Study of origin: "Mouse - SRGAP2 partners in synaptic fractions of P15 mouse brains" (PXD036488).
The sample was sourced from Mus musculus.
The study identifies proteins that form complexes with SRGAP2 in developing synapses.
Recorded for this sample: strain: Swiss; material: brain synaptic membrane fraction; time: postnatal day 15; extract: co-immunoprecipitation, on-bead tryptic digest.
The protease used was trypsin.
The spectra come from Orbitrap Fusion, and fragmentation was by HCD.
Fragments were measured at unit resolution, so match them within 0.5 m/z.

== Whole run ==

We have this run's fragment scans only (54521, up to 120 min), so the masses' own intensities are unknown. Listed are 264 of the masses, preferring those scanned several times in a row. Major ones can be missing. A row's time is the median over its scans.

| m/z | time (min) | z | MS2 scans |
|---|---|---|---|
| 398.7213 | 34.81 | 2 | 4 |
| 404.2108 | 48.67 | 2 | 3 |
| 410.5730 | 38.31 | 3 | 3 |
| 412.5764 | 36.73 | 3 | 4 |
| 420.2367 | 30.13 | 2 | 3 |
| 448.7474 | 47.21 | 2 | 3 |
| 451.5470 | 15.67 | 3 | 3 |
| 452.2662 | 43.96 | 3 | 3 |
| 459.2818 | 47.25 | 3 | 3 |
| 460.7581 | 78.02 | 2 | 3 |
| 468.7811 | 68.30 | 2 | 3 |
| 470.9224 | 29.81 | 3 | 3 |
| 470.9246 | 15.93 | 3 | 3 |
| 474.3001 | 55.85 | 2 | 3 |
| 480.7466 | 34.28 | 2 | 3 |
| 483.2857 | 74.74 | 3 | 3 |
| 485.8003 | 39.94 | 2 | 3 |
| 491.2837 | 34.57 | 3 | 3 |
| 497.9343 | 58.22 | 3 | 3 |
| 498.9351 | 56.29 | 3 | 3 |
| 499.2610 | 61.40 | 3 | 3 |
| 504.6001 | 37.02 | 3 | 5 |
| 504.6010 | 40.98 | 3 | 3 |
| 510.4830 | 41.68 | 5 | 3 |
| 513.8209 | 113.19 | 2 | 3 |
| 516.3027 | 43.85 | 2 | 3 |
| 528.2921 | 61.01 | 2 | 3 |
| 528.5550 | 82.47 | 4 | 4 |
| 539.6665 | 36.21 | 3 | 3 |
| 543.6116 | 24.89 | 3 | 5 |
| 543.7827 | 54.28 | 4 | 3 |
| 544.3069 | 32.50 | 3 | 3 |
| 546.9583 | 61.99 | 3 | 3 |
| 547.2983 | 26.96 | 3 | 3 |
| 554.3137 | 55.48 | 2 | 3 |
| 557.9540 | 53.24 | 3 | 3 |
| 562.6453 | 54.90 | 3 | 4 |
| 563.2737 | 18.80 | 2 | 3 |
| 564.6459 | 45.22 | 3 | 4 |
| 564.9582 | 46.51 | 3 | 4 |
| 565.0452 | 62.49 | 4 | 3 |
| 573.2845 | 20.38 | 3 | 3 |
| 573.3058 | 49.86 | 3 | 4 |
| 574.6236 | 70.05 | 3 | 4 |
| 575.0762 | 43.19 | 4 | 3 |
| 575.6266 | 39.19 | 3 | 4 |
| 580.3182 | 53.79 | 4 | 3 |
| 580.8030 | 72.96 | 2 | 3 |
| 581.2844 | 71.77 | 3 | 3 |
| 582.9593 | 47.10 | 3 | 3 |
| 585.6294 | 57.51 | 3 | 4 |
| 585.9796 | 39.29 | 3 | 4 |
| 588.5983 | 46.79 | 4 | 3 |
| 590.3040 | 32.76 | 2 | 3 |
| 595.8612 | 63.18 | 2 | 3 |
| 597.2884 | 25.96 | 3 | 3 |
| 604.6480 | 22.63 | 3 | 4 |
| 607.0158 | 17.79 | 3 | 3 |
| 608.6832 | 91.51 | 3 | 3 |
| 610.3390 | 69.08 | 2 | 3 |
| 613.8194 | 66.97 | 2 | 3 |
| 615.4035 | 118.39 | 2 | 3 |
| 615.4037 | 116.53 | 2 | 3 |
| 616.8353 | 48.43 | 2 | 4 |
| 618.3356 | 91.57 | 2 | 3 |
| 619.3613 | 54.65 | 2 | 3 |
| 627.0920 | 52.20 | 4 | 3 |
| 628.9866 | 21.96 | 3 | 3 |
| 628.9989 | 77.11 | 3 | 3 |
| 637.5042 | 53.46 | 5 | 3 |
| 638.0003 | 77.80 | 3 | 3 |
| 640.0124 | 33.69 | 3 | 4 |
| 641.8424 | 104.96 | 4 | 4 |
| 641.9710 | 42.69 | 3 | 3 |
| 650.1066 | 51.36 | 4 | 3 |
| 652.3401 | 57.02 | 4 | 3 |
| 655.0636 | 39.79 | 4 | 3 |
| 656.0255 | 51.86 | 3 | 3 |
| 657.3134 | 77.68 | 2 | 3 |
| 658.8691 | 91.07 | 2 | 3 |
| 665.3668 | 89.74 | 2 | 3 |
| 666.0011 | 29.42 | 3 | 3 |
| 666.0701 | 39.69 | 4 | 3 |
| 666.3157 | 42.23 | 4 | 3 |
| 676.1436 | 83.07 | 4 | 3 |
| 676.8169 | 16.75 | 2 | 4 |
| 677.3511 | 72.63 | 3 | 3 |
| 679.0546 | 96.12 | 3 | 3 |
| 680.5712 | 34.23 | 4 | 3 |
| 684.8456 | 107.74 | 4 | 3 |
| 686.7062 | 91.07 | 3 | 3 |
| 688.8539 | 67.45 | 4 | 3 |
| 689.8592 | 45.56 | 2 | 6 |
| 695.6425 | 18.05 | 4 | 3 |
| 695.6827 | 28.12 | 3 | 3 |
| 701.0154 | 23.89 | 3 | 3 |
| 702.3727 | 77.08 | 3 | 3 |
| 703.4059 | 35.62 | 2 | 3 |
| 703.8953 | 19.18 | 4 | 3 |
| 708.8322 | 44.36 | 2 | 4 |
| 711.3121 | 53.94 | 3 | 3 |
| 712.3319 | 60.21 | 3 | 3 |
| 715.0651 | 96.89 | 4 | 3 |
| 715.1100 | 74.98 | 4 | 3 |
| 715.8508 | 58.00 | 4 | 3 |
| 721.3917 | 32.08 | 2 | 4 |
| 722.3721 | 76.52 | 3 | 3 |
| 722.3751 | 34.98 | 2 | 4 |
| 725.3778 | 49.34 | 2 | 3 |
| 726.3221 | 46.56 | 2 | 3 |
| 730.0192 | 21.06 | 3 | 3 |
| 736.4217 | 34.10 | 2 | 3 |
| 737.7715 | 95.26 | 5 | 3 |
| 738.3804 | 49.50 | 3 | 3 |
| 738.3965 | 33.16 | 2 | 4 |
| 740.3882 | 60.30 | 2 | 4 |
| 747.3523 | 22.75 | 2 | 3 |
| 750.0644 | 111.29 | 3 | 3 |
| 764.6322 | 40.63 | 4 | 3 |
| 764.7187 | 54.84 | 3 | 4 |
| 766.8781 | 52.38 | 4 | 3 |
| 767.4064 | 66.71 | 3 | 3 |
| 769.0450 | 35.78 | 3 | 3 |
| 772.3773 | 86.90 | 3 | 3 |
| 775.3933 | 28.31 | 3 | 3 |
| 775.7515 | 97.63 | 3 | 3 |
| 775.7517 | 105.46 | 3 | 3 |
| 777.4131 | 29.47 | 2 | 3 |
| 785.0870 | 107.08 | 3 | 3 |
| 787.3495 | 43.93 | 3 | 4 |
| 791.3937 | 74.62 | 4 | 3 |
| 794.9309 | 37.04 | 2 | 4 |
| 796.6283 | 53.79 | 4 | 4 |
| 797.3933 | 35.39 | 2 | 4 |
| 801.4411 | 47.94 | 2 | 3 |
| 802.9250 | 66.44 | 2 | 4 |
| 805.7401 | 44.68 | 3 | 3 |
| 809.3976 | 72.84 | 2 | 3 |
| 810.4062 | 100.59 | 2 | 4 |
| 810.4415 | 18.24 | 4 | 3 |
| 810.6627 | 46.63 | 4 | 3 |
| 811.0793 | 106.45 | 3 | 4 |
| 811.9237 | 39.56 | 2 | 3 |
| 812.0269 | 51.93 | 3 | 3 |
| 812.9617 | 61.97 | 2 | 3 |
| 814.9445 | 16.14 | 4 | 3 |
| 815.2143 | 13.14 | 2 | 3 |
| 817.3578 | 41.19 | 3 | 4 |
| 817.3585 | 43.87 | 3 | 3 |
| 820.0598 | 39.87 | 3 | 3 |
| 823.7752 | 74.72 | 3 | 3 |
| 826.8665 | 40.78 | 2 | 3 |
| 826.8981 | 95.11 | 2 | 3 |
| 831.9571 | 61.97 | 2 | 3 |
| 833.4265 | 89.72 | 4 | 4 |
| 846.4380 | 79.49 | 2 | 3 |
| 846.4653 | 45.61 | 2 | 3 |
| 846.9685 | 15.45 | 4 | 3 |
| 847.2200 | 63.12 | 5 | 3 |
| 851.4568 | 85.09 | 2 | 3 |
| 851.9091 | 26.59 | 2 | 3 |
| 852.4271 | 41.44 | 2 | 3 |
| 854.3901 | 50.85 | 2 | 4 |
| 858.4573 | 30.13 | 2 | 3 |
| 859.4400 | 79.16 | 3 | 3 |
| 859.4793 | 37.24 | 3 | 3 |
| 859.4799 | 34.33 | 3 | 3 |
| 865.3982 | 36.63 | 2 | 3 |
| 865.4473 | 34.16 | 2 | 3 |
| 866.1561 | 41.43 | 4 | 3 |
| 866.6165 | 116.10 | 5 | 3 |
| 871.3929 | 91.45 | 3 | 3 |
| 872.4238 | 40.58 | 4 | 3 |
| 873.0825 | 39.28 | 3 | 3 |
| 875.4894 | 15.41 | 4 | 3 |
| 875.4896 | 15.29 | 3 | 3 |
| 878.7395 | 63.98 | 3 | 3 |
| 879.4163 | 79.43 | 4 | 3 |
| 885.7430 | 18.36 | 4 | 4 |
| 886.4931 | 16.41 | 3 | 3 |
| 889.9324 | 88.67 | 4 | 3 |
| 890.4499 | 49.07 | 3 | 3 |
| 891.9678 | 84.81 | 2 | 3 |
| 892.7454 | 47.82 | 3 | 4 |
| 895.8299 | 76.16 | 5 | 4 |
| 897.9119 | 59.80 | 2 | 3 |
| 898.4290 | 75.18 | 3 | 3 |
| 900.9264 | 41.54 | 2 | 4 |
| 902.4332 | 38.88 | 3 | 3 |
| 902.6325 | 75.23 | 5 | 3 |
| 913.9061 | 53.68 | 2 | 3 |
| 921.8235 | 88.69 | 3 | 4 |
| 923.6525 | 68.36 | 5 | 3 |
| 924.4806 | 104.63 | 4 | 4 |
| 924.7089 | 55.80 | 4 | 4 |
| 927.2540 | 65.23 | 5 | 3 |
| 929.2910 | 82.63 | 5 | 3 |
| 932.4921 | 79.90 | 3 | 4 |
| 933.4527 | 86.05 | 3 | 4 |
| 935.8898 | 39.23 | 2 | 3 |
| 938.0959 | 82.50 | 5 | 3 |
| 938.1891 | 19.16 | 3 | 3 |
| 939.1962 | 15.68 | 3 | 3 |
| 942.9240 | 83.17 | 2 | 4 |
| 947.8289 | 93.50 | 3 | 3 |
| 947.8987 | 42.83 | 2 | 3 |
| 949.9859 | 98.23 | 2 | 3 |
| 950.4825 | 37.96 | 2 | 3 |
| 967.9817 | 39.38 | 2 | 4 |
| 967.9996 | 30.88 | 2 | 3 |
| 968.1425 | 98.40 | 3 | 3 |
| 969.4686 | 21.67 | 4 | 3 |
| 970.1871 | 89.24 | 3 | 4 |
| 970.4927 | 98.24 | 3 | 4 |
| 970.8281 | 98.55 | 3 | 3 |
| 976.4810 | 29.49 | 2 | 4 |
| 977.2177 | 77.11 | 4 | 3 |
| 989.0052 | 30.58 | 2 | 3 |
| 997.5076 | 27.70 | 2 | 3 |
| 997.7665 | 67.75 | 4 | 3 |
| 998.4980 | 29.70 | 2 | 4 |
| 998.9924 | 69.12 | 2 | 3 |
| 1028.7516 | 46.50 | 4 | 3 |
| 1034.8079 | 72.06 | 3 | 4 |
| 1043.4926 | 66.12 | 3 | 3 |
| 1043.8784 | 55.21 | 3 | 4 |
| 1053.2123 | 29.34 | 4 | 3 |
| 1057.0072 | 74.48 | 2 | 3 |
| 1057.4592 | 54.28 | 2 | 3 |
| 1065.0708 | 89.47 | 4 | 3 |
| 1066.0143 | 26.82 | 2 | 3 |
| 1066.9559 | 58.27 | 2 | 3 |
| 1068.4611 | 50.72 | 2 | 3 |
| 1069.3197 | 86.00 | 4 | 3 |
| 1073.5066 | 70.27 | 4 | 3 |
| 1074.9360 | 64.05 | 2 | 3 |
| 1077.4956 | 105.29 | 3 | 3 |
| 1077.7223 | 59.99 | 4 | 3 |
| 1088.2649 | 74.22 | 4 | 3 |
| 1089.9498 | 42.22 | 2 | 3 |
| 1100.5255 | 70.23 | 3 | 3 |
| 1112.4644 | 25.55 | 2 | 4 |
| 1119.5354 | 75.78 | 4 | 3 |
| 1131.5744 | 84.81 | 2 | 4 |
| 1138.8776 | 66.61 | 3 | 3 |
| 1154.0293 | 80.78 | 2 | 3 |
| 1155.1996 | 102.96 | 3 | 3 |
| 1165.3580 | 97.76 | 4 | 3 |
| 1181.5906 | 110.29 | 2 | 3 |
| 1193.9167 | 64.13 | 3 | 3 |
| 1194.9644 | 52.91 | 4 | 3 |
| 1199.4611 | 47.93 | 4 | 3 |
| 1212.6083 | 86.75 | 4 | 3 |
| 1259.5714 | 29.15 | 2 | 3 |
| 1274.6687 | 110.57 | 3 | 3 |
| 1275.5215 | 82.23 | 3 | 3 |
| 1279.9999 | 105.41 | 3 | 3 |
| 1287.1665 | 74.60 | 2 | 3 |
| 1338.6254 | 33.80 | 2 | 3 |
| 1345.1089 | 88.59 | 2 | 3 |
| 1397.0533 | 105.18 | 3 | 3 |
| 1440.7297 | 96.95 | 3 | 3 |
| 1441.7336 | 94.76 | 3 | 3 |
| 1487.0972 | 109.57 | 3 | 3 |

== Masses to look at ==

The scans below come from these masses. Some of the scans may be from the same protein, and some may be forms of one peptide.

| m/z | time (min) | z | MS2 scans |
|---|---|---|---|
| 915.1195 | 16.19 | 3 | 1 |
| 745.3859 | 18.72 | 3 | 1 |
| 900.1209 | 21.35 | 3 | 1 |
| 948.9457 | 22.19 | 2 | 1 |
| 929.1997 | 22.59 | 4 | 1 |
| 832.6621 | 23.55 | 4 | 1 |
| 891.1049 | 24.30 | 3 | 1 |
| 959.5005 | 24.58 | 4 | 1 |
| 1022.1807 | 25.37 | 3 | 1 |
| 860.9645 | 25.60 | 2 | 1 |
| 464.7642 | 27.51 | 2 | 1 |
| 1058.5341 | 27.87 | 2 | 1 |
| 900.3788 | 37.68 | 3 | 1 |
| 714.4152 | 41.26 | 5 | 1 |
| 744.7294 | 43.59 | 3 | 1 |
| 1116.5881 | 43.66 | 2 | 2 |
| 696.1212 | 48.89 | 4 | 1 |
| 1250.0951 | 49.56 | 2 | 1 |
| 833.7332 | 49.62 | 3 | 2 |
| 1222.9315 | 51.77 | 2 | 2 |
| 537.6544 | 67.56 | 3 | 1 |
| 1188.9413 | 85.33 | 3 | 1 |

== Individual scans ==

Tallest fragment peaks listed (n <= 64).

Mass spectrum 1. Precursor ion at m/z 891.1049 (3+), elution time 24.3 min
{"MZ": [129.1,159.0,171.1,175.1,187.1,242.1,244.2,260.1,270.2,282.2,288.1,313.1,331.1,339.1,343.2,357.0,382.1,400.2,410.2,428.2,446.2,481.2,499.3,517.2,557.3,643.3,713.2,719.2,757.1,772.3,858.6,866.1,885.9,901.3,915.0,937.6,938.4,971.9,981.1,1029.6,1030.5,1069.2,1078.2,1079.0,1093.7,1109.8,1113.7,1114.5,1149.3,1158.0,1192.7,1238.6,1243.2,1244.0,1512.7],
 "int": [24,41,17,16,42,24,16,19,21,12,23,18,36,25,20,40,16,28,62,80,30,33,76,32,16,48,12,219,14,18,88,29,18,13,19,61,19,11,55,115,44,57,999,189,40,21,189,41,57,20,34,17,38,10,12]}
Peptide call: SVTSAAPPSPATTHQHSLEEPSNGIR [firm, 99%]
From: A-kinase anchor protein 5 (Akap5, D3YVF0)
Fragment matches:
| m/z | ion |
|---|---|
| 159.0 | a2 |
| 187.1 | b2 |
| 357.0 | b4-H2O |
| 428.2 | b5-H2O |
| 446.2 | b5 |
| 499.3 | b6-H2O |
| 517.2 | b6 |
| 643.3 | y6 |
| 719.2 | y20+++ |
| 937.6 | y17++ |
| 981.1 | y18++ |
| 1029.6 | y19++ |
| 1069.2 | y20-H2O++ |
| 1078.2 | y20++ |
| 1113.7 | y21++ |
| 1149.3 | y22++ |
| 1243.2 | y24++ |

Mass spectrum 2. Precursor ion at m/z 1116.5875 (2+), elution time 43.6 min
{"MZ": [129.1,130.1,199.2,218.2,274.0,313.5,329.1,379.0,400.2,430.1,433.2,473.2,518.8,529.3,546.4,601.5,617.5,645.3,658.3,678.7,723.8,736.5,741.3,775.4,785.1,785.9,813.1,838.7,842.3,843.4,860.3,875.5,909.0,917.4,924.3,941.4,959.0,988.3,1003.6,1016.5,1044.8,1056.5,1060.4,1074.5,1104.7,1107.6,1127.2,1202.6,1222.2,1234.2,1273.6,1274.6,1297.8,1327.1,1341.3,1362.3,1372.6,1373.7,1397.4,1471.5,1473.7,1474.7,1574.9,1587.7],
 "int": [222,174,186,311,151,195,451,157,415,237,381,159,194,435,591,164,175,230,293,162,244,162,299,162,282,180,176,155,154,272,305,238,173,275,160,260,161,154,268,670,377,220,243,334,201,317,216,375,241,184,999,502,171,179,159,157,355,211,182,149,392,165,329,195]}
Peptide call: LSQAEETTVAQAKETVLSQAK [firm, 99%]
From: A-kinase anchor protein 5 (Akap5, D3YVF0)
Fragment matches:
| m/z | ion |
|---|---|
| 129.1 | y1-H2O |
| 218.2 | y2 |
| 329.1 | b3 |
| 400.2 | b4 |
| 433.2 | y4 |
| 529.3 | b5 |
| 546.4 | y5 |
| 645.3 | y6 |
| 658.3 | b6 |
| 741.3 | b7-H2O |
| 842.3 | b8-H2O |
| 843.4 | b8-NH3 or y16-H2O++ |
| 860.3 | b8 |
| 875.5 | y8 |
| 941.4 | b9-H2O |
| 1003.6 | y9 |
| 1016.5 | y19++ |
| 1056.5 | y10-H2O |
| 1074.5 | y10 |
| 1107.6 | precursor-H2O++ |
| 1202.6 | y11 |
| 1273.6 | y12 |
| 1274.6 | y12 isotope |
| 1372.6 | y13 |
| 1373.7 | y13 isotope |
| 1473.7 | y14 |
| 1474.7 | y14 isotope |
| 1574.9 | y15 |
| 1587.7 | b15 |

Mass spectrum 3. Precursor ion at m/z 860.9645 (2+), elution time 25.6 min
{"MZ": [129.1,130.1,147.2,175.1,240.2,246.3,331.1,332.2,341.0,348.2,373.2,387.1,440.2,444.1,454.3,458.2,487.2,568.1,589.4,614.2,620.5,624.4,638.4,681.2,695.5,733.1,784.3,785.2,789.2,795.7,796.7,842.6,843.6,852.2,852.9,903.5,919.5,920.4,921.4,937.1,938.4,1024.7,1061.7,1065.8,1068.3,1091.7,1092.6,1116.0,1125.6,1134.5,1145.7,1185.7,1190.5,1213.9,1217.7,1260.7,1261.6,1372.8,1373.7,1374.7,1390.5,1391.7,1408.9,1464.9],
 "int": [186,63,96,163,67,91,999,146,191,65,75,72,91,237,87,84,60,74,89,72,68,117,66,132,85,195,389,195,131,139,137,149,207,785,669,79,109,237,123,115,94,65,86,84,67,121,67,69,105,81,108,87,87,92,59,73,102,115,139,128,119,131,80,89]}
Peptide call: QQGPGKEVIPQDIPSK [good, 90%]
From: Protein piccolo (Pclo, Q9QYX7)
Fragment matches:
| m/z | ion |
|---|---|
| 147.2 | y1 |
| 240.2 | b2-NH3 |
| 331.1 | y3 |
| 440.2 | a5 or y8-H2O++ |
| 444.1 | y4 |
| 568.1 | a6 |
| 733.1 | y14++ |
| 784.3 | y7 |
| 785.2 | y7 isotope |
| 852.2 | precursor-H2O++ |
| 852.9 | precursor-NH3++ |
| 919.5 | b9-H2O |
| 920.4 | b9-NH3 |
| 921.4 | b9-NH3 isotope |
| 1125.6 | y10 |
| 1260.7 | b12-NH3 |
| 1373.7 | b13-NH3 |
| 1374.7 | b13-NH3 isotope |
| 1390.5 | b13 |
| 1464.9 | y14 |

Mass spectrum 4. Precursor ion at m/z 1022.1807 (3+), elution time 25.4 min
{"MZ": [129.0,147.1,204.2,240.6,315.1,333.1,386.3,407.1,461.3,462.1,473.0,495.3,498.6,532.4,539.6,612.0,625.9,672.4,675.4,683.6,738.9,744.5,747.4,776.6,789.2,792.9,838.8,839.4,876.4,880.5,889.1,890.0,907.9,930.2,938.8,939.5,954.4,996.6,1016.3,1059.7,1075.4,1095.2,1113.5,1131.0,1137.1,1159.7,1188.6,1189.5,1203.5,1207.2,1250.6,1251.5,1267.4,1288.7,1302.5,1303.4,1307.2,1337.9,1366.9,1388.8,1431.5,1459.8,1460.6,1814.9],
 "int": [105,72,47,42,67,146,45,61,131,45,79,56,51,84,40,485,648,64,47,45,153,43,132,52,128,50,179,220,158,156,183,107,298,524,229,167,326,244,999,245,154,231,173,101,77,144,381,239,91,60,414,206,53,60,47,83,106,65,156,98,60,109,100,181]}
Peptide call: RALSQAGEATAGHPEEATVIQAESQAKEGK [firm, 99%]
From: A-kinase anchor protein 5 (Akap5, D3YVF0)
Fragment matches:
| m/z | ion |
|---|---|
| 129.0 | a1 or y1-H2O |
| 147.1 | y1 |
| 204.2 | y2 |
| 315.1 | y3-H2O |
| 333.1 | y3 |
| 407.1 | b8++ |
| 461.3 | y4 |
| 462.1 | y4 isotope |
| 532.4 | y5 |
| 625.9 | b13++ |
| 738.9 | b15++ |
| 747.4 | y7 |
| 838.8 | b17++ |
| 876.4 | y8 |
| 880.5 | b18-H2O++ |
| 907.9 | y17++ |
| 930.2 | b19-H2O++ |
| 938.8 | b19++ |
| 954.4 | b28+++ |
| 1016.3 | precursor-H2O+++ |
| 1059.7 | b21++ |
| 1075.4 | y10 |
| 1095.2 | b22++ |
| 1113.5 | b12 |
| 1159.7 | b23++ |
| 1188.6 | y11 |
| 1189.5 | y11 isotope |
| 1203.5 | b24++ |
| 1250.6 | b13 |
| 1251.5 | b13 isotope |
| 1267.4 | b25++ |
| 1302.5 | b26++ |
| 1366.9 | b27++ |
| 1388.8 | y13 |
| 1431.5 | b28++ |
| 1459.8 | y14 or b29++ |
| 1814.9 | y17 |

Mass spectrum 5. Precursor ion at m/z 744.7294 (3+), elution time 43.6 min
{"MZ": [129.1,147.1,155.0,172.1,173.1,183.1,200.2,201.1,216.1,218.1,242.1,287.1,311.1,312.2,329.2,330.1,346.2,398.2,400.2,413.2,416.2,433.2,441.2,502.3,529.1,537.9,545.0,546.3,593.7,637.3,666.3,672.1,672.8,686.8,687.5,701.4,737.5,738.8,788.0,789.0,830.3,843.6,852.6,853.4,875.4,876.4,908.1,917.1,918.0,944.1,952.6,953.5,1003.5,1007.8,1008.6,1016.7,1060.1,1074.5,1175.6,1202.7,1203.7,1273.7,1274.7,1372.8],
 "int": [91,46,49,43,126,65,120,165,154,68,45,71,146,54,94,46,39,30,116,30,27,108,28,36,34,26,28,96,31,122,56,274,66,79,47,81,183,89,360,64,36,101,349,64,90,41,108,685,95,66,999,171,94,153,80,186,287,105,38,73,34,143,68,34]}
Same neutral mass as scan 2, at another charge and at about the same time. The peaks in common include scan 2's y5, y8, y9, y10, y11, y12, y13 and y19++.
Peptide call: LSQAEETTVAQAKETVLSQAK [firm, 99%]
From: A-kinase anchor protein 5 (Akap5, D3YVF0)
Fragment matches:
| m/z | ion |
|---|---|
| 129.1 | y1-H2O |
| 147.1 | y1 |
| 173.1 | a2 |
| 183.1 | b2-H2O |
| 200.2 | y2-H2O |
| 201.1 | b2 |
| 218.1 | y2 |
| 311.1 | b3-H2O |
| 329.2 | b3 |
| 346.2 | y3 |
| 400.2 | b4 |
| 416.2 | y4-NH3 |
| 433.2 | y4 |
| 502.3 | y9++ |
| 537.9 | y10++ |
| 546.3 | y5 |
| 637.3 | y12++ |
| 686.8 | y13++ |
| 737.5 | y14++ |
| 738.8 | precursor-H2O+++ |
| 788.0 | y15++ |
| 843.6 | y16-H2O++ |
| 852.6 | y16++ |
| 875.4 | y8 |
| 876.4 | y8 isotope |
| 908.1 | y17-H2O++ |
| 917.1 | y17++ |
| 952.6 | y18++ |
| 1003.5 | y9 |
| 1016.7 | y19++ |
| 1060.1 | y20++ |
| 1074.5 | y10 |
| 1202.7 | y11 |
| 1203.7 | y11 isotope |
| 1273.7 | y12 |
| 1274.7 | y12 isotope |
| 1372.8 | y13 |

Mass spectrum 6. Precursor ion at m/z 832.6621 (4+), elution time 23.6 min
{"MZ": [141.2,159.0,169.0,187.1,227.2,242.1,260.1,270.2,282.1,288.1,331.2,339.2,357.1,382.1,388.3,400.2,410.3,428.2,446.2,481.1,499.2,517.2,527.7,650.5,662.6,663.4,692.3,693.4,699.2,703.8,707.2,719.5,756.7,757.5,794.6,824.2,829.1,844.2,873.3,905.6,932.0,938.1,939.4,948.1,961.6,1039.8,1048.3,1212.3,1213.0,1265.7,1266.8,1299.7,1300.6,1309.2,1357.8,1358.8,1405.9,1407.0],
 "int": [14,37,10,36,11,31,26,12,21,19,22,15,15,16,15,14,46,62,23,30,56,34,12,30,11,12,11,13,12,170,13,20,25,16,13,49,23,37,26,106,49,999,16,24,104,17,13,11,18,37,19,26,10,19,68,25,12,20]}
Relative to scan 1, the neutral mass is about 656.33 Da heavier. Recurring here: that scan's b5 and b6. Moved by the same mass, divided by the ion's charge: that scan's y6 to 1299.7 (y13 here), y17++ to 1265.7 (y24++ here), y19++ to 1357.8 (y26++ here), y20+++ to 938.1 (y27+++ here).
Peptide call: SVTSAAPPSPATTHQHSLEEPSNGIRESAPSGK [good, 90%]
From: A-kinase anchor protein 5 (Akap5, D3YVF0)
Fragment matches:
| m/z | ion |
|---|---|
| 159.0 | a2 |
| 260.1 | a3 |
| 428.2 | b5-H2O |
| 446.2 | b5 |
| 499.2 | b6-H2O |
| 517.2 | b6 |
| 650.5 | y13++ |
| 703.8 | b21-NH3+++ or b21-H2O+++ |
| 844.2 | y24+++ |
| 873.3 | y25+++ |
| 905.6 | y26+++ |
| 938.1 | y27+++ |
| 948.1 | y18++ |
| 961.6 | y28+++ |
| 1265.7 | y24++ |
| 1299.7 | y13 |
| 1300.6 | y13 isotope |
| 1357.8 | y26++ |

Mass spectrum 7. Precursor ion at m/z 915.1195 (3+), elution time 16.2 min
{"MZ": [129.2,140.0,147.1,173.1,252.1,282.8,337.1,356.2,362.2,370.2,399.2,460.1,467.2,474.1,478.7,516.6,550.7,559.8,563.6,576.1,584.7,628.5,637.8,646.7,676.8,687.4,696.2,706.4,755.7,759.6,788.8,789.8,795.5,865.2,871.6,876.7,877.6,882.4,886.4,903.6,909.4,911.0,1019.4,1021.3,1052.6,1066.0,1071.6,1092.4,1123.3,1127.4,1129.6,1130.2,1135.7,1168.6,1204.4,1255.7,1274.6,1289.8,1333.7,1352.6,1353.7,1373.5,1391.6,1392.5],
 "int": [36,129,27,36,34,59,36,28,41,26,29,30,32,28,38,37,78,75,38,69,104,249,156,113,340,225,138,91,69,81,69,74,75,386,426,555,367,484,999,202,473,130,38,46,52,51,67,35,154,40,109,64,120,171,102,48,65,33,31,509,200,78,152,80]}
Peptide call: GAHAHSGPTSAGSSSVPSPGQPGSPSVSKK [firm, 99%]
From: Protein piccolo (Pclo, Q9QYX7)
Fragment matches:
| m/z | ion |
|---|---|
| 147.1 | y1 |
| 337.1 | b4 |
| 362.2 | y3 |
| 474.1 | b5 |
| 559.8 | b13++ |
| 584.7 | y12++ or y19-H2O+++ |
| 628.5 | y13++ |
| 637.8 | b15-H2O++ |
| 646.7 | b15++ |
| 676.8 | y14++ |
| 687.4 | b16-H2O++ |
| 696.2 | b16++ |
| 865.2 | b20++ |
| 886.4 | y9 |
| 903.6 | b10 |
| 909.4 | precursor-H2O+++ |
| 1071.6 | y11 |
| 1135.7 | y25++ |
| 1168.6 | y12 |
| 1204.4 | y26++ |
| 1255.7 | y13 |
| 1274.6 | b15-H2O |
| 1352.6 | y14 |
| 1353.7 | y14 isotope |
| 1373.5 | b16-H2O |
| 1391.6 | b16 |
| 1392.5 | b16 isotope |

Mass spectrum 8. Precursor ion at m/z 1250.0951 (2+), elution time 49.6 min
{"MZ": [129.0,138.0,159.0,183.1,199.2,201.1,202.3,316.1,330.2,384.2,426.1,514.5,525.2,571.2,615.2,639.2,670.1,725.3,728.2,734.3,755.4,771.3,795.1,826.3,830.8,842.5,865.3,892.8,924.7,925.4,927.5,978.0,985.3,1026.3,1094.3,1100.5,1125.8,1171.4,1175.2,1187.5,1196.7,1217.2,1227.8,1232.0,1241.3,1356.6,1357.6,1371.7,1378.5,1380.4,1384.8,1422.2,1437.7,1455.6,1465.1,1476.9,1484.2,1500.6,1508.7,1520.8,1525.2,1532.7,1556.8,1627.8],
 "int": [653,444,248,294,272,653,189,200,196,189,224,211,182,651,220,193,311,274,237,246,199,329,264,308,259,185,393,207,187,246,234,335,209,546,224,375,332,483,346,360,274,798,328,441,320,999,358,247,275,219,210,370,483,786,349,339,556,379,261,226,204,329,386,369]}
Peptide call: VTVDQAEEATVGQAEEATVGHTEK [firm, 99%]
From: A-kinase anchor protein 5 (Akap5, D3YVF0)
Fragment matches:
| m/z | ion |
|---|---|
| 129.0 | y1-H2O |
| 183.1 | b2-H2O |
| 201.1 | b2 |
| 525.2 | b5-H2O |
| 571.2 | y5 |
| 725.3 | b7-H2O |
| 771.3 | y7 |
| 842.5 | y8 |
| 925.4 | b9-H2O |
| 1100.5 | y10 |
| 1171.4 | y11 |
| 1241.3 | precursor-H2O++ |
| 1356.6 | y13 |
| 1357.6 | y13 isotope |
| 1455.6 | y14 |
| 1556.8 | y15 |
| 1627.8 | y16 |

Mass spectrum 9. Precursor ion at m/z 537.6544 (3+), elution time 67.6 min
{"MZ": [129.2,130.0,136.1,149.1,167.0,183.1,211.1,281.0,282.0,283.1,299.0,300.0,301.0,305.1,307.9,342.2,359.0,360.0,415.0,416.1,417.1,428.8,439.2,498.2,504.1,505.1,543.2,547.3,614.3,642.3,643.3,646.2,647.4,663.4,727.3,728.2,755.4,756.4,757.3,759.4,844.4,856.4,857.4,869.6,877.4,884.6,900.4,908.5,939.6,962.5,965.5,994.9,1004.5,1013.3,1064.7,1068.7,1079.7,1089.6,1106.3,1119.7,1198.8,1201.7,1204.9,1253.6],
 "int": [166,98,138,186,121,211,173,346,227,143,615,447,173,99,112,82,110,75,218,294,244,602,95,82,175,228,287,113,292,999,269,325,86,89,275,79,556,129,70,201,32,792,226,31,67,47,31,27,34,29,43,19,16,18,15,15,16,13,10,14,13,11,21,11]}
Peptide call: TRDGLVIPLVELSAK [firm, 99%]
From: Zinc finger SWIM domain-containing protein 8 (Zswim8, Q3UHH1)
Fragment matches:
| m/z | ion |
|---|---|
| 305.1 | y3 |
| 428.8 | y8++ |
| 504.1 | y14+++ |
| 543.2 | b5 |
| 547.3 | y5 |
| 614.3 | a6 |
| 642.3 | b6 |
| 643.3 | b6 isotope |
| 646.2 | y6 |
| 647.4 | y6 isotope |
| 755.4 | b7 or y14++ |
| 759.4 | y7 |
| 856.4 | y8 |
| 857.4 | y8 isotope |
| 965.5 | b9 |
| 1064.7 | b10 |
| 1068.7 | y10 |

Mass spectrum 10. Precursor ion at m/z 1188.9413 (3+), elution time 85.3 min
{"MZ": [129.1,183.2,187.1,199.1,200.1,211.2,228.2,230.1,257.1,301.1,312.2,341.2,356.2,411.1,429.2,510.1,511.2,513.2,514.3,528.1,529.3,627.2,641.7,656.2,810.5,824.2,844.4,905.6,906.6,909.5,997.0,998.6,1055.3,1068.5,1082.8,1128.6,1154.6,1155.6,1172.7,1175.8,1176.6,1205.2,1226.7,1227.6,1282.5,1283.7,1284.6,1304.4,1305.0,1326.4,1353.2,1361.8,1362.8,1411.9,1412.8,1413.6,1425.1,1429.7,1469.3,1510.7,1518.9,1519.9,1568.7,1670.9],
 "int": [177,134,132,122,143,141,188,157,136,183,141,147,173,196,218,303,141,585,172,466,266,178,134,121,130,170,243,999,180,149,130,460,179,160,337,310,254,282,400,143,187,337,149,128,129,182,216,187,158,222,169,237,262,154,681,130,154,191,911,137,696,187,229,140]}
Peptide call: unassigned

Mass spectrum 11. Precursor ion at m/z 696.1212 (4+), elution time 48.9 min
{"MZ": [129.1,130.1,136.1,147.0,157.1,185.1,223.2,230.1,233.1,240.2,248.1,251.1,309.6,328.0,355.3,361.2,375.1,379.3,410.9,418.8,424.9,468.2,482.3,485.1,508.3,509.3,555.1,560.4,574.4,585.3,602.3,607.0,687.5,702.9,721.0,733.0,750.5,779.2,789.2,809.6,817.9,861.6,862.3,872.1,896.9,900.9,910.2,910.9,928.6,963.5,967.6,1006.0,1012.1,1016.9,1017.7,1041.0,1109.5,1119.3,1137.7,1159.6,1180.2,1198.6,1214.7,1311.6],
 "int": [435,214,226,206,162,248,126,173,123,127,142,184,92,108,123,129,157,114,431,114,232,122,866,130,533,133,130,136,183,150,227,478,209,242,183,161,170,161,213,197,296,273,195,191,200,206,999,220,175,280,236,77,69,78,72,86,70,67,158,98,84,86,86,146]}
Peptide call: HIQKELVDPSGLSEEQLKEIPYTK [firm, 99%]
From: Band 4.1-like protein 4A (Epb41l4a, P52963)
Fragment matches:
| m/z | ion |
|---|---|
| 129.1 | y1-H2O |
| 136.1 | immonium Y |
| 147.0 | y1 |
| 223.2 | a2 |
| 230.1 | y2-H2O |
| 233.1 | b2-H2O |
| 248.1 | y2 |
| 251.1 | b2 |
| 361.2 | b3-H2O |
| 375.1 | b6++ |
| 379.3 | b3 |
| 410.9 | y3 |
| 424.9 | b7++ |
| 482.3 | b8++ |
| 508.3 | y4 |
| 509.3 | y4 isotope |
| 555.1 | b15+++ |
| 560.4 | y9++ |
| 574.4 | b10++ |
| 607.0 | y16+++ |
| 702.9 | b13++ |
| 733.0 | y12++ |
| 750.5 | y6 |
| 789.2 | y13++ |
| 817.9 | y14++ |
| 861.6 | y15++ |
| 910.2 | y16++ |
| 963.5 | b8 |
| 967.6 | y17++ |
| 1137.7 | b20++ |

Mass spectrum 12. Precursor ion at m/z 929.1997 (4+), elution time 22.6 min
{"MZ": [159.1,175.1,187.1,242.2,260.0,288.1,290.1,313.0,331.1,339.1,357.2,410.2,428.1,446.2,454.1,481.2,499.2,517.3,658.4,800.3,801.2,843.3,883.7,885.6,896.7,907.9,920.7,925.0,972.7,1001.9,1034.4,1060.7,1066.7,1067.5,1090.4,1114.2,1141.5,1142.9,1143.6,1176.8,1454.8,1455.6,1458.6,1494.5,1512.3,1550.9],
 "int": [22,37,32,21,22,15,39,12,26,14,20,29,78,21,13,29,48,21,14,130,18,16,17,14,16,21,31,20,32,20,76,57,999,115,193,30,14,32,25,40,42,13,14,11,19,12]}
Relative to scan 6, this peptide measures about 386.15 Da heavier. Shared peaks include scan 6's b5 and b6. Moved by the same mass, divided by the ion's charge: that scan's y26+++ to 1034.4 (y29+++ here), y27+++ to 1066.7 (y30+++ here), y28+++ to 1090.4 (y31+++ here).
Peptide call: SVTSAAPPSPATTHQHSLEEPSNGIRESAPSGKDDR [good, 90%]
From: A-kinase anchor protein 5 (Akap5, D3YVF0)
Fragment matches:
| m/z | ion |
|---|---|
| 159.1 | a2 |
| 175.1 | y1 |
| 187.1 | b2 |
| 260.0 | a3 |
| 288.1 | b3 |
| 290.1 | y2 |
| 428.1 | b5-H2O |
| 446.2 | b5 |
| 499.2 | b6-H2O |
| 517.3 | b6 |
| 907.9 | y17++ |
| 1034.4 | y29+++ |
| 1066.7 | y30+++ |
| 1090.4 | y31+++ |
| 1176.8 | y34+++ |

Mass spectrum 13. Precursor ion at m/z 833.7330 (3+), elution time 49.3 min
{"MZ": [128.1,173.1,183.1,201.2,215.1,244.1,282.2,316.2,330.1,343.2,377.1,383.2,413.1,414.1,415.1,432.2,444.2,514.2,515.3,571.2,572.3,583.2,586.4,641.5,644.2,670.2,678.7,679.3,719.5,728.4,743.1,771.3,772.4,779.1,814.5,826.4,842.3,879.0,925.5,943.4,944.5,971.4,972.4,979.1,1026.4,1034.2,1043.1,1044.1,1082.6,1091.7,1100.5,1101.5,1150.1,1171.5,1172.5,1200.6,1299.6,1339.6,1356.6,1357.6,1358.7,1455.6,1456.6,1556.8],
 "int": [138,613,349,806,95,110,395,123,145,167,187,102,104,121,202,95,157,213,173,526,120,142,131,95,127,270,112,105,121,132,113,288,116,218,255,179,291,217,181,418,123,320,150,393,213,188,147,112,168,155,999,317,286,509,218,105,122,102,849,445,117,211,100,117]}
The same neutral mass as scan 8, at another charge and at about the same time. Shared peaks include that scan's b2, y5, y7, y8, y11, y13, y14 and y15.
Peptide call: VTVDQAEEATVGQAEEATVGHTEK [firm, 99%]
From: A-kinase anchor protein 5 (Akap5, D3YVF0)
Fragment matches:
| m/z | ion |
|---|---|
| 173.1 | a2 |
| 183.1 | b2-H2O |
| 201.2 | b2 |
| 282.2 | b3-H2O |
| 377.1 | y3 |
| 415.1 | b4 |
| 514.2 | y4 |
| 571.2 | y5 |
| 572.3 | y5 isotope |
| 586.4 | y11++ or y17+++ |
| 641.5 | y12-H2O++ |
| 670.2 | y6 |
| 678.7 | y13++ |
| 719.5 | y14-H2O++ |
| 728.4 | y14++ |
| 771.3 | y7 |
| 772.4 | y7 isotope |
| 779.1 | y15++ |
| 814.5 | y16++ |
| 842.3 | y8 |
| 879.0 | y17++ |
| 943.4 | b9 or y18++ |
| 971.4 | y9 |
| 972.4 | y9 isotope |
| 979.1 | y19++ |
| 1026.4 | b10-H2O |
| 1043.1 | y20++ |
| 1100.5 | y10 or y21++ |
| 1150.1 | y22++ |
| 1171.5 | y11 |
| 1172.5 | y11 isotope |
| 1200.6 | y23++ or b12 |
| 1299.6 | y12 |
| 1339.6 | y13-NH3 |
| 1356.6 | y13 |
| 1357.6 | y13 isotope |
| 1455.6 | y14 |
| 1456.6 | y14 isotope |
| 1556.8 | y15 |

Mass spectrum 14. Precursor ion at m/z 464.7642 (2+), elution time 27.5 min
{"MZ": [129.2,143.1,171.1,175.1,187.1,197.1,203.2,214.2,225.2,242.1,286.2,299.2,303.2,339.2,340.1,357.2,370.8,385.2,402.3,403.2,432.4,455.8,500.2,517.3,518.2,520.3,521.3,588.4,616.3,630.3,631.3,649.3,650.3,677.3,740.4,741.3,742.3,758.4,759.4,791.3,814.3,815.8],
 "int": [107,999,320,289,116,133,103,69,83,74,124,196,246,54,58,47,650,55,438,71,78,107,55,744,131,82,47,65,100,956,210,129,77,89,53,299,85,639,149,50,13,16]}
Peptide call: GLQLDVQR [firm, 99%]
From: Protein MTSS 1 (Mtss1, Q8R1S4)
Fragment matches:
| m/z | ion |
|---|---|
| 143.1 | a2 |
| 171.1 | b2 |
| 175.1 | y1 |
| 286.2 | y2-NH3 |
| 299.2 | b3 |
| 303.2 | y2 |
| 370.8 | y6-H2O++ |
| 385.2 | y3-NH3 |
| 402.3 | y3 |
| 403.2 | y3 isotope |
| 455.8 | precursor-H2O++ |
| 500.2 | y4-NH3 |
| 517.3 | y4 |
| 518.2 | y4 isotope |
| 630.3 | y5 |
| 631.3 | y5 isotope |
| 740.4 | y6-H2O |
| 741.3 | y6-NH3 |
| 742.3 | y6-NH3 isotope |
| 758.4 | y6 |
| 759.4 | y6 isotope |

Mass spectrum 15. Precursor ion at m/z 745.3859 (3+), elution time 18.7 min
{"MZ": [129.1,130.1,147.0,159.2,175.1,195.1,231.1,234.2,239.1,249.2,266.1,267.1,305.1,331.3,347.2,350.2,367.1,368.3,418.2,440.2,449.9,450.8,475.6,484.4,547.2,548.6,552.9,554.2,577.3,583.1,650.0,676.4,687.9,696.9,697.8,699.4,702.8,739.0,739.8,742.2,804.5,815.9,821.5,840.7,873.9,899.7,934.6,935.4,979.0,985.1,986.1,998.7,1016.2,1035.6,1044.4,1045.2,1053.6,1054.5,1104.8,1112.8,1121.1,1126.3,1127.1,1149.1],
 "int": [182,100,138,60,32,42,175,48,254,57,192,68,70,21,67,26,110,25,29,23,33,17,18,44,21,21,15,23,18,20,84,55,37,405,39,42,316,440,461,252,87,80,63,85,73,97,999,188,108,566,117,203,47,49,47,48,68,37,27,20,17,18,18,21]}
Peptide call: KHTPEAGGSGQRQPAGAWASIK [good, 90%]
From: A-kinase anchor protein 5 (Akap5, D3YVF0)
Fragment matches:
| m/z | ion |
|---|---|
| 129.1 | y1-H2O |
| 147.0 | y1 |
| 159.2 | immonium W |
| 266.1 | b2 |
| 347.2 | y3 |
| 367.1 | b3 |
| 368.3 | b3 isotope |
| 418.2 | y4 |
| 676.4 | y13-H2O++ |
| 696.9 | b21+++ |
| 702.8 | y21+++ |
| 815.9 | b17++ |
| 821.5 | y17++ |
| 934.6 | y19++ |
| 979.0 | b20-H2O++ |
| 985.1 | y20++ |
| 1035.6 | b21-H2O++ |
| 1053.6 | y21++ |

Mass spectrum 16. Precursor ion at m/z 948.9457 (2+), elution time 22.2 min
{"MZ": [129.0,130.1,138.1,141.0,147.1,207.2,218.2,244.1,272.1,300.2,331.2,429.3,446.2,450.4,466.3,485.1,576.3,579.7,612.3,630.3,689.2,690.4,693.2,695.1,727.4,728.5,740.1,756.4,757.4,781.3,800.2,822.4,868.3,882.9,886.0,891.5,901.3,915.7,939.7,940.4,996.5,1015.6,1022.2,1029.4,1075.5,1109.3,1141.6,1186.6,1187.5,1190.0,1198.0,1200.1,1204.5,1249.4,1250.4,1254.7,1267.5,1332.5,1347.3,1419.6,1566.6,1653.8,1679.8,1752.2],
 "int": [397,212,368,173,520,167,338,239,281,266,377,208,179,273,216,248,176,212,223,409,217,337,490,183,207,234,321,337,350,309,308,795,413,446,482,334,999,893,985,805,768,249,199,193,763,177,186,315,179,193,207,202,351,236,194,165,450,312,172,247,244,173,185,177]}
Peptide call: KDSFSQESSPSSPSDLAK [firm, 99%]
From: Protein piccolo (Pclo, Q9QYX7)
Fragment matches:
| m/z | ion |
|---|---|
| 129.0 | y1-H2O |
| 147.1 | y1 |
| 218.2 | y2 |
| 244.1 | b2 |
| 331.2 | y3 |
| 429.3 | y4-NH3 |
| 446.2 | y4 |
| 612.3 | y6-H2O |
| 630.3 | y6 |
| 693.2 | b6 |
| 822.4 | b7 |
| 901.3 | y9 |
| 939.7 | precursor-H2O++ |
| 996.5 | b9 |
| 1075.5 | y11 |
| 1204.5 | y12 |
| 1267.5 | b12 |
| 1332.5 | y13 |
| 1419.6 | y14 |
| 1566.6 | b15 or y15 |
| 1653.8 | y16 |
| 1679.8 | b16 |

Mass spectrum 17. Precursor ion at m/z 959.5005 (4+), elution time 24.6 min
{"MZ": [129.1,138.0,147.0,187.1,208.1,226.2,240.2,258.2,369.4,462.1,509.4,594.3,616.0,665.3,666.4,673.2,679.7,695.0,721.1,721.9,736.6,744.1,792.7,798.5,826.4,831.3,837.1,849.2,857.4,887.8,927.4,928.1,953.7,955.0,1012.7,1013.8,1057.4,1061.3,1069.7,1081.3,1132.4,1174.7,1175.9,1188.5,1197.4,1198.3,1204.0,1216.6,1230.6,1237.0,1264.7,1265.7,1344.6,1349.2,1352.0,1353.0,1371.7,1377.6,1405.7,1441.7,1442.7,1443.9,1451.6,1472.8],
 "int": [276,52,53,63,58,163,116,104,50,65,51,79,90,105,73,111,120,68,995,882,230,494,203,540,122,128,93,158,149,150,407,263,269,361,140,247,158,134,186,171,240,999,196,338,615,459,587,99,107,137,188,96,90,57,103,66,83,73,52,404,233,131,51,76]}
Peptide call: KPPAAEAPPLEEKKPIPDDQKLPPDAKPSASEGEEK as its M+1 isotope [good, 85%]
From: Protein piccolo (Pclo, Q9QYX7)
Fragment matches:
| m/z | ion |
|---|---|
| 129.1 | y1-H2O |
| 147.0 | y1 |
| 208.1 | b2-H2O |
| 226.2 | b2 |
| 258.2 | y2-H2O |
| 462.1 | y4 |
| 594.3 | b6 |
| 616.0 | b12++ |
| 665.3 | b7 |
| 744.1 | b14++ |
| 792.7 | b15++ or b22-H2O+++ |
| 798.5 | b22+++ |
| 826.4 | y23+++ |
| 849.2 | b16++ |
| 1012.7 | b19++ |
| 1057.4 | y29+++ |
| 1061.3 | y10 |
| 1069.7 | y20++ |
| 1081.3 | y30+++ |
| 1132.4 | y11 or b21-NH3++ |
| 1174.7 | y22++ |
| 1197.4 | b22++ |
| 1204.0 | y34+++ |
| 1230.6 | b12 |
| 1237.0 | b23-H2O++ |
| 1344.6 | y13 |
| 1352.0 | b25++ |
| 1441.7 | y14 |
| 1442.7 | y14 isotope |
| 1451.6 | b27++ |

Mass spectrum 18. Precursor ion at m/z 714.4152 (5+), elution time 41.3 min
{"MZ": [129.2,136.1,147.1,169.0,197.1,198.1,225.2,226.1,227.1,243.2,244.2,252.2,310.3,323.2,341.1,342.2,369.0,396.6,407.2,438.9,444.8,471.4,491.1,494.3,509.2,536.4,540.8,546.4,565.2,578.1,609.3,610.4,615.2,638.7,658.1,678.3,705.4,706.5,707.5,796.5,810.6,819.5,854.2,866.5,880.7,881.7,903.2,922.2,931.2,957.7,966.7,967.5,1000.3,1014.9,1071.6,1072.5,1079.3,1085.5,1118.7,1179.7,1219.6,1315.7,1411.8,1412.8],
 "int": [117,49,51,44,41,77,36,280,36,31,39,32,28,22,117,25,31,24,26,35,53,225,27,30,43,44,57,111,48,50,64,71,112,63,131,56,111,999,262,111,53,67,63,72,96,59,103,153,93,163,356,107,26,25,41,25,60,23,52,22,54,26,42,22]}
Peptide call: KPPPLVKQPTLHGPTPATAPQPPVAEALPKPAPPK [good, 90%]
From: Protein piccolo (Pclo, Q9QYX7)
Fragment matches:
| m/z | ion |
|---|---|
| 129.2 | y1-H2O |
| 147.1 | y1 |
| 198.1 | a2 |
| 226.1 | b2 |
| 244.2 | y2 |
| 341.1 | y3 |
| 444.8 | b8++ |
| 615.2 | b18-H2O+++ or b6-NH3 |
| 658.1 | y13++ |
| 706.5 | y14++ |
| 796.5 | b15++ |
| 880.7 | b17++ |
| 922.2 | b18-H2O++ |
| 931.2 | b18++ |
| 957.7 | b19-H2O++ or a9 |
| 966.7 | b19++ |
| 1118.7 | y11 |
| 1411.8 | y14 |
| 1412.8 | y14 isotope |

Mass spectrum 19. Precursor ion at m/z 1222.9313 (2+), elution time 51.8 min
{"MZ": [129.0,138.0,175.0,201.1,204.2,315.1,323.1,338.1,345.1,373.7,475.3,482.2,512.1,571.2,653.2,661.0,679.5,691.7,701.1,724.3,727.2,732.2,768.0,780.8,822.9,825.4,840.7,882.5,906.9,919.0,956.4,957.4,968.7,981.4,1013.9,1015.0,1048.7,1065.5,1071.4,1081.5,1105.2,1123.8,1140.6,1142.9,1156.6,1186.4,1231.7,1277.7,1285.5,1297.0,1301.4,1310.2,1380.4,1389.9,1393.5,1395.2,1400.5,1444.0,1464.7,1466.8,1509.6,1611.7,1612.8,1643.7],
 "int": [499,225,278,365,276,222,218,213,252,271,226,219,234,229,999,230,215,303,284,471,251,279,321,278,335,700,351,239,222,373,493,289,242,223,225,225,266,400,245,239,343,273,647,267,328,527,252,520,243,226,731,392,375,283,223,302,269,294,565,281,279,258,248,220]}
Peptide call: GGMNDDEDFYDDDMGDGGGGSYR [firm, 99%]
From: Zinc finger CCCH domain-containing protein 4 (Zc3h4, Q6ZPZ3)
Fragment matches:
| m/z | ion |
|---|---|
| 175.0 | y1 |
| 338.1 | y2 |
| 475.3 | b5 |
| 482.2 | y4 |
| 653.2 | y7 |
| 701.1 | b7-H2O |
| 768.0 | y8 |
| 825.4 | y9 |
| 956.4 | y10 |
| 957.4 | y10 isotope |
| 981.4 | b9 |
| 1071.4 | y11 |
| 1186.4 | y12 |
| 1301.4 | y13 |
| 1464.7 | y14 |
| 1611.7 | y15 |
| 1612.8 | y15 isotope |

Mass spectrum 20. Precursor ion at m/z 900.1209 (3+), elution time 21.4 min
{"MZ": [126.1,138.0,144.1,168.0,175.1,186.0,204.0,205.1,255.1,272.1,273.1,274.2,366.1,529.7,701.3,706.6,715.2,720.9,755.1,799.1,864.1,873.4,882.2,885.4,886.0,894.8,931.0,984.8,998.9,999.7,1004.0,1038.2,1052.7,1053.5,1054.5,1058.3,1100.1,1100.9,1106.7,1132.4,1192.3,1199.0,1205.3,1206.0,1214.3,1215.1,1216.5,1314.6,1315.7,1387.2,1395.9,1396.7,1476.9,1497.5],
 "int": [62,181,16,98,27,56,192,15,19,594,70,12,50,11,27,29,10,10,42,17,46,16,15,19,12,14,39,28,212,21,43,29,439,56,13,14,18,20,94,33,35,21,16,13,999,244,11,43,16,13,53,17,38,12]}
Peptide call: TLRQQTSSRPQASVGEPSSSGLGDPR [good, 90%]
From: Zinc finger CCCH domain-containing protein 4 (Zc3h4, Q6ZPZ3)
Fragment matches:
| m/z | ion |
|---|---|
| 175.1 | y1 |
| 186.0 | b3++ |
| 272.1 | y2 |
| 701.3 | y7 |
| 864.1 | b16++ |
| 1214.3 | b24++ |

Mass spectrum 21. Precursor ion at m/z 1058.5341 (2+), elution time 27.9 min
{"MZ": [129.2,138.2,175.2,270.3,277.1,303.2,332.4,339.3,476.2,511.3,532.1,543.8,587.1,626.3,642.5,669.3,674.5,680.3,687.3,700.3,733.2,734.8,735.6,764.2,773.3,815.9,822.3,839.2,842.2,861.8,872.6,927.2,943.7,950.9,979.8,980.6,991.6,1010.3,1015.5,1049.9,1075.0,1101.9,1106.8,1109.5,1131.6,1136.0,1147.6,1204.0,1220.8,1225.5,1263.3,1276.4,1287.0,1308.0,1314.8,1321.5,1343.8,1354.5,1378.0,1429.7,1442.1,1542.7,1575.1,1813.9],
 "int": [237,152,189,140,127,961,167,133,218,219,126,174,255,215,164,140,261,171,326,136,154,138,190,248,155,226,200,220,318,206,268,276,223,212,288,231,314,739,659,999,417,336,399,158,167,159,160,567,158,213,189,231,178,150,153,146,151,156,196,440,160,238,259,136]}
Peptide call: KSGETALGQAEEAAVGQADKR [good, 90%]
From: A-kinase anchor protein 5 (Akap5, D3YVF0)
Fragment matches:
| m/z | ion |
|---|---|
| 175.2 | y1 |
| 303.2 | y2 |
| 669.3 | b7-H2O |
| 674.5 | y6 |
| 687.3 | b7 |
| 773.3 | y7 |
| 872.6 | b9 |
| 943.7 | b10 |
| 950.9 | y19++ |
| 1049.9 | precursor-H2O++ |
| 1343.8 | b14 |
| 1429.7 | y14 |
| 1542.7 | y15 |
| 1813.9 | b19 |

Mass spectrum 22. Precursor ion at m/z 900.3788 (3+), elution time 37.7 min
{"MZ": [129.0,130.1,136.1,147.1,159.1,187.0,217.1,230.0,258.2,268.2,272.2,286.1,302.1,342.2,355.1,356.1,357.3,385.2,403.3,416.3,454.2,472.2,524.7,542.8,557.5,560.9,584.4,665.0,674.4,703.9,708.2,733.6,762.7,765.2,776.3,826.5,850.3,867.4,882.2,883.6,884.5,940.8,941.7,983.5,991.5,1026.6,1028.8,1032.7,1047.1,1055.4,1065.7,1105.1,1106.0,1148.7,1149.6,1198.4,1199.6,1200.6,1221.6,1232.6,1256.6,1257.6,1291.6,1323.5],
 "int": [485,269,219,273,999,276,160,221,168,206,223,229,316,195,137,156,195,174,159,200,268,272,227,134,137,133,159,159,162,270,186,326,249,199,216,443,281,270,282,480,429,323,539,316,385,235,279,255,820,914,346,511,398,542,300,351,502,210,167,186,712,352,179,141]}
Peptide call: SVDTSVQTDDEDQDEWDMPSRSR as its M+1 isotope [good, 90%]
From: Protein piccolo (Pclo, Q9QYX7)
Fragment matches:
| m/z | ion |
|---|---|
| 159.1 | immonium W |
| 187.0 | b2 |
| 302.1 | b3 |
| 385.2 | b4-H2O |
| 403.3 | b4 |
| 472.2 | b5-H2O |
| 703.9 | y11++ |
| 733.6 | y6 |
| 883.6 | y14++ |
| 940.8 | y15++ |
| 983.5 | b17++ |
| 991.5 | y16++ |
| 1055.4 | y17++ |
| 1105.1 | y18++ |
| 1148.7 | y19++ |
| 1256.6 | y21++ |

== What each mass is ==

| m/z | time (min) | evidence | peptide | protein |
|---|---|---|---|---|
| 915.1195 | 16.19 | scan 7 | GAHAHSGPTSAGSSSVPSPGQPGSPSVSKK | Pclo |
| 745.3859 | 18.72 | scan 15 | KHTPEAGGSGQRQPAGAWASIK | Akap5 |
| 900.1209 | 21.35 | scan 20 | TLRQQTSSRPQASVGEPSSSGLGDPR | Zc3h4 |
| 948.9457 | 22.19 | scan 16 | KDSFSQESSPSSPSDLAK | Pclo |
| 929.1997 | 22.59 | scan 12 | SVTSAAPPSPATTHQHSLEEPSNGIRESAPSGKDDR | Akap5 |
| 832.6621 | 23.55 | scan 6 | SVTSAAPPSPATTHQHSLEEPSNGIRESAPSGK | Akap5 |
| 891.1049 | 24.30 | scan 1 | SVTSAAPPSPATTHQHSLEEPSNGIR | Akap5 |
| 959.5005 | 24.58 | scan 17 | KPPAAEAPPLEEKKPIPDDQKLPPDAKPSASEGEEK as its M+1 isotope | Pclo |
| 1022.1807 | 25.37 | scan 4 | RALSQAGEATAGHPEEATVIQAESQAKEGK | Akap5 |
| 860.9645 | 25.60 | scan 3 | QQGPGKEVIPQDIPSK | Pclo |
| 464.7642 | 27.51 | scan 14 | GLQLDVQR | Mtss1 |
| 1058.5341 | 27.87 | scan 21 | KSGETALGQAEEAAVGQADKR | Akap5 |
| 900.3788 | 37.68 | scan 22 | SVDTSVQTDDEDQDEWDMPSRSR as its M+1 isotope | Pclo |
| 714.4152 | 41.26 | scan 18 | KPPPLVKQPTLHGPTPATAPQPPVAEALPKPAPPK | Pclo |
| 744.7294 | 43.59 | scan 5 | LSQAEETTVAQAKETVLSQAK | Akap5 |
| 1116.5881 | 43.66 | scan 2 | LSQAEETTVAQAKETVLSQAK | Akap5 |
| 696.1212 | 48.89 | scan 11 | HIQKELVDPSGLSEEQLKEIPYTK | Epb41l4a |
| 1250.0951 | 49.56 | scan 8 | VTVDQAEEATVGQAEEATVGHTEK | Akap5 |
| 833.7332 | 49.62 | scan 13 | VTVDQAEEATVGQAEEATVGHTEK | Akap5 |
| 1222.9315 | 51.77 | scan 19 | GGMNDDEDFYDDDMGDGGGGSYR | Zc3h4 |
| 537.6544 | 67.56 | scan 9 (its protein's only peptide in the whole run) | TRDGLVIPLVELSAK | Zswim8 (rests on one peptide) |
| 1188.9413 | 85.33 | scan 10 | unassigned | - |

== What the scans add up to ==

- Scans 1, 2, 4, 5, 6, 8, 12, 13, 15 and 21: 8 peptides of A-kinase anchor protein 5 (Akap5, D3YVF0). These scans cover residues 60-81, 254-289, 298-368 and 515-538 of its 745 residues.
- Scans 3, 7, 16, 17, 18 and 22: 6 peptides of Protein piccolo (Pclo, Q9QYX7). These scans cover residues 219-234, 644-678, 1163-1198, 1330-1347, 3396-3418 and 4575-4604 of its 5068 residues.
- Scans 19 and 20: 2 peptides of Zinc finger CCCH domain-containing protein 4 (Zc3h4, Q6ZPZ3). These scans cover residues 354-376 and 832-857 of its 1304 residues.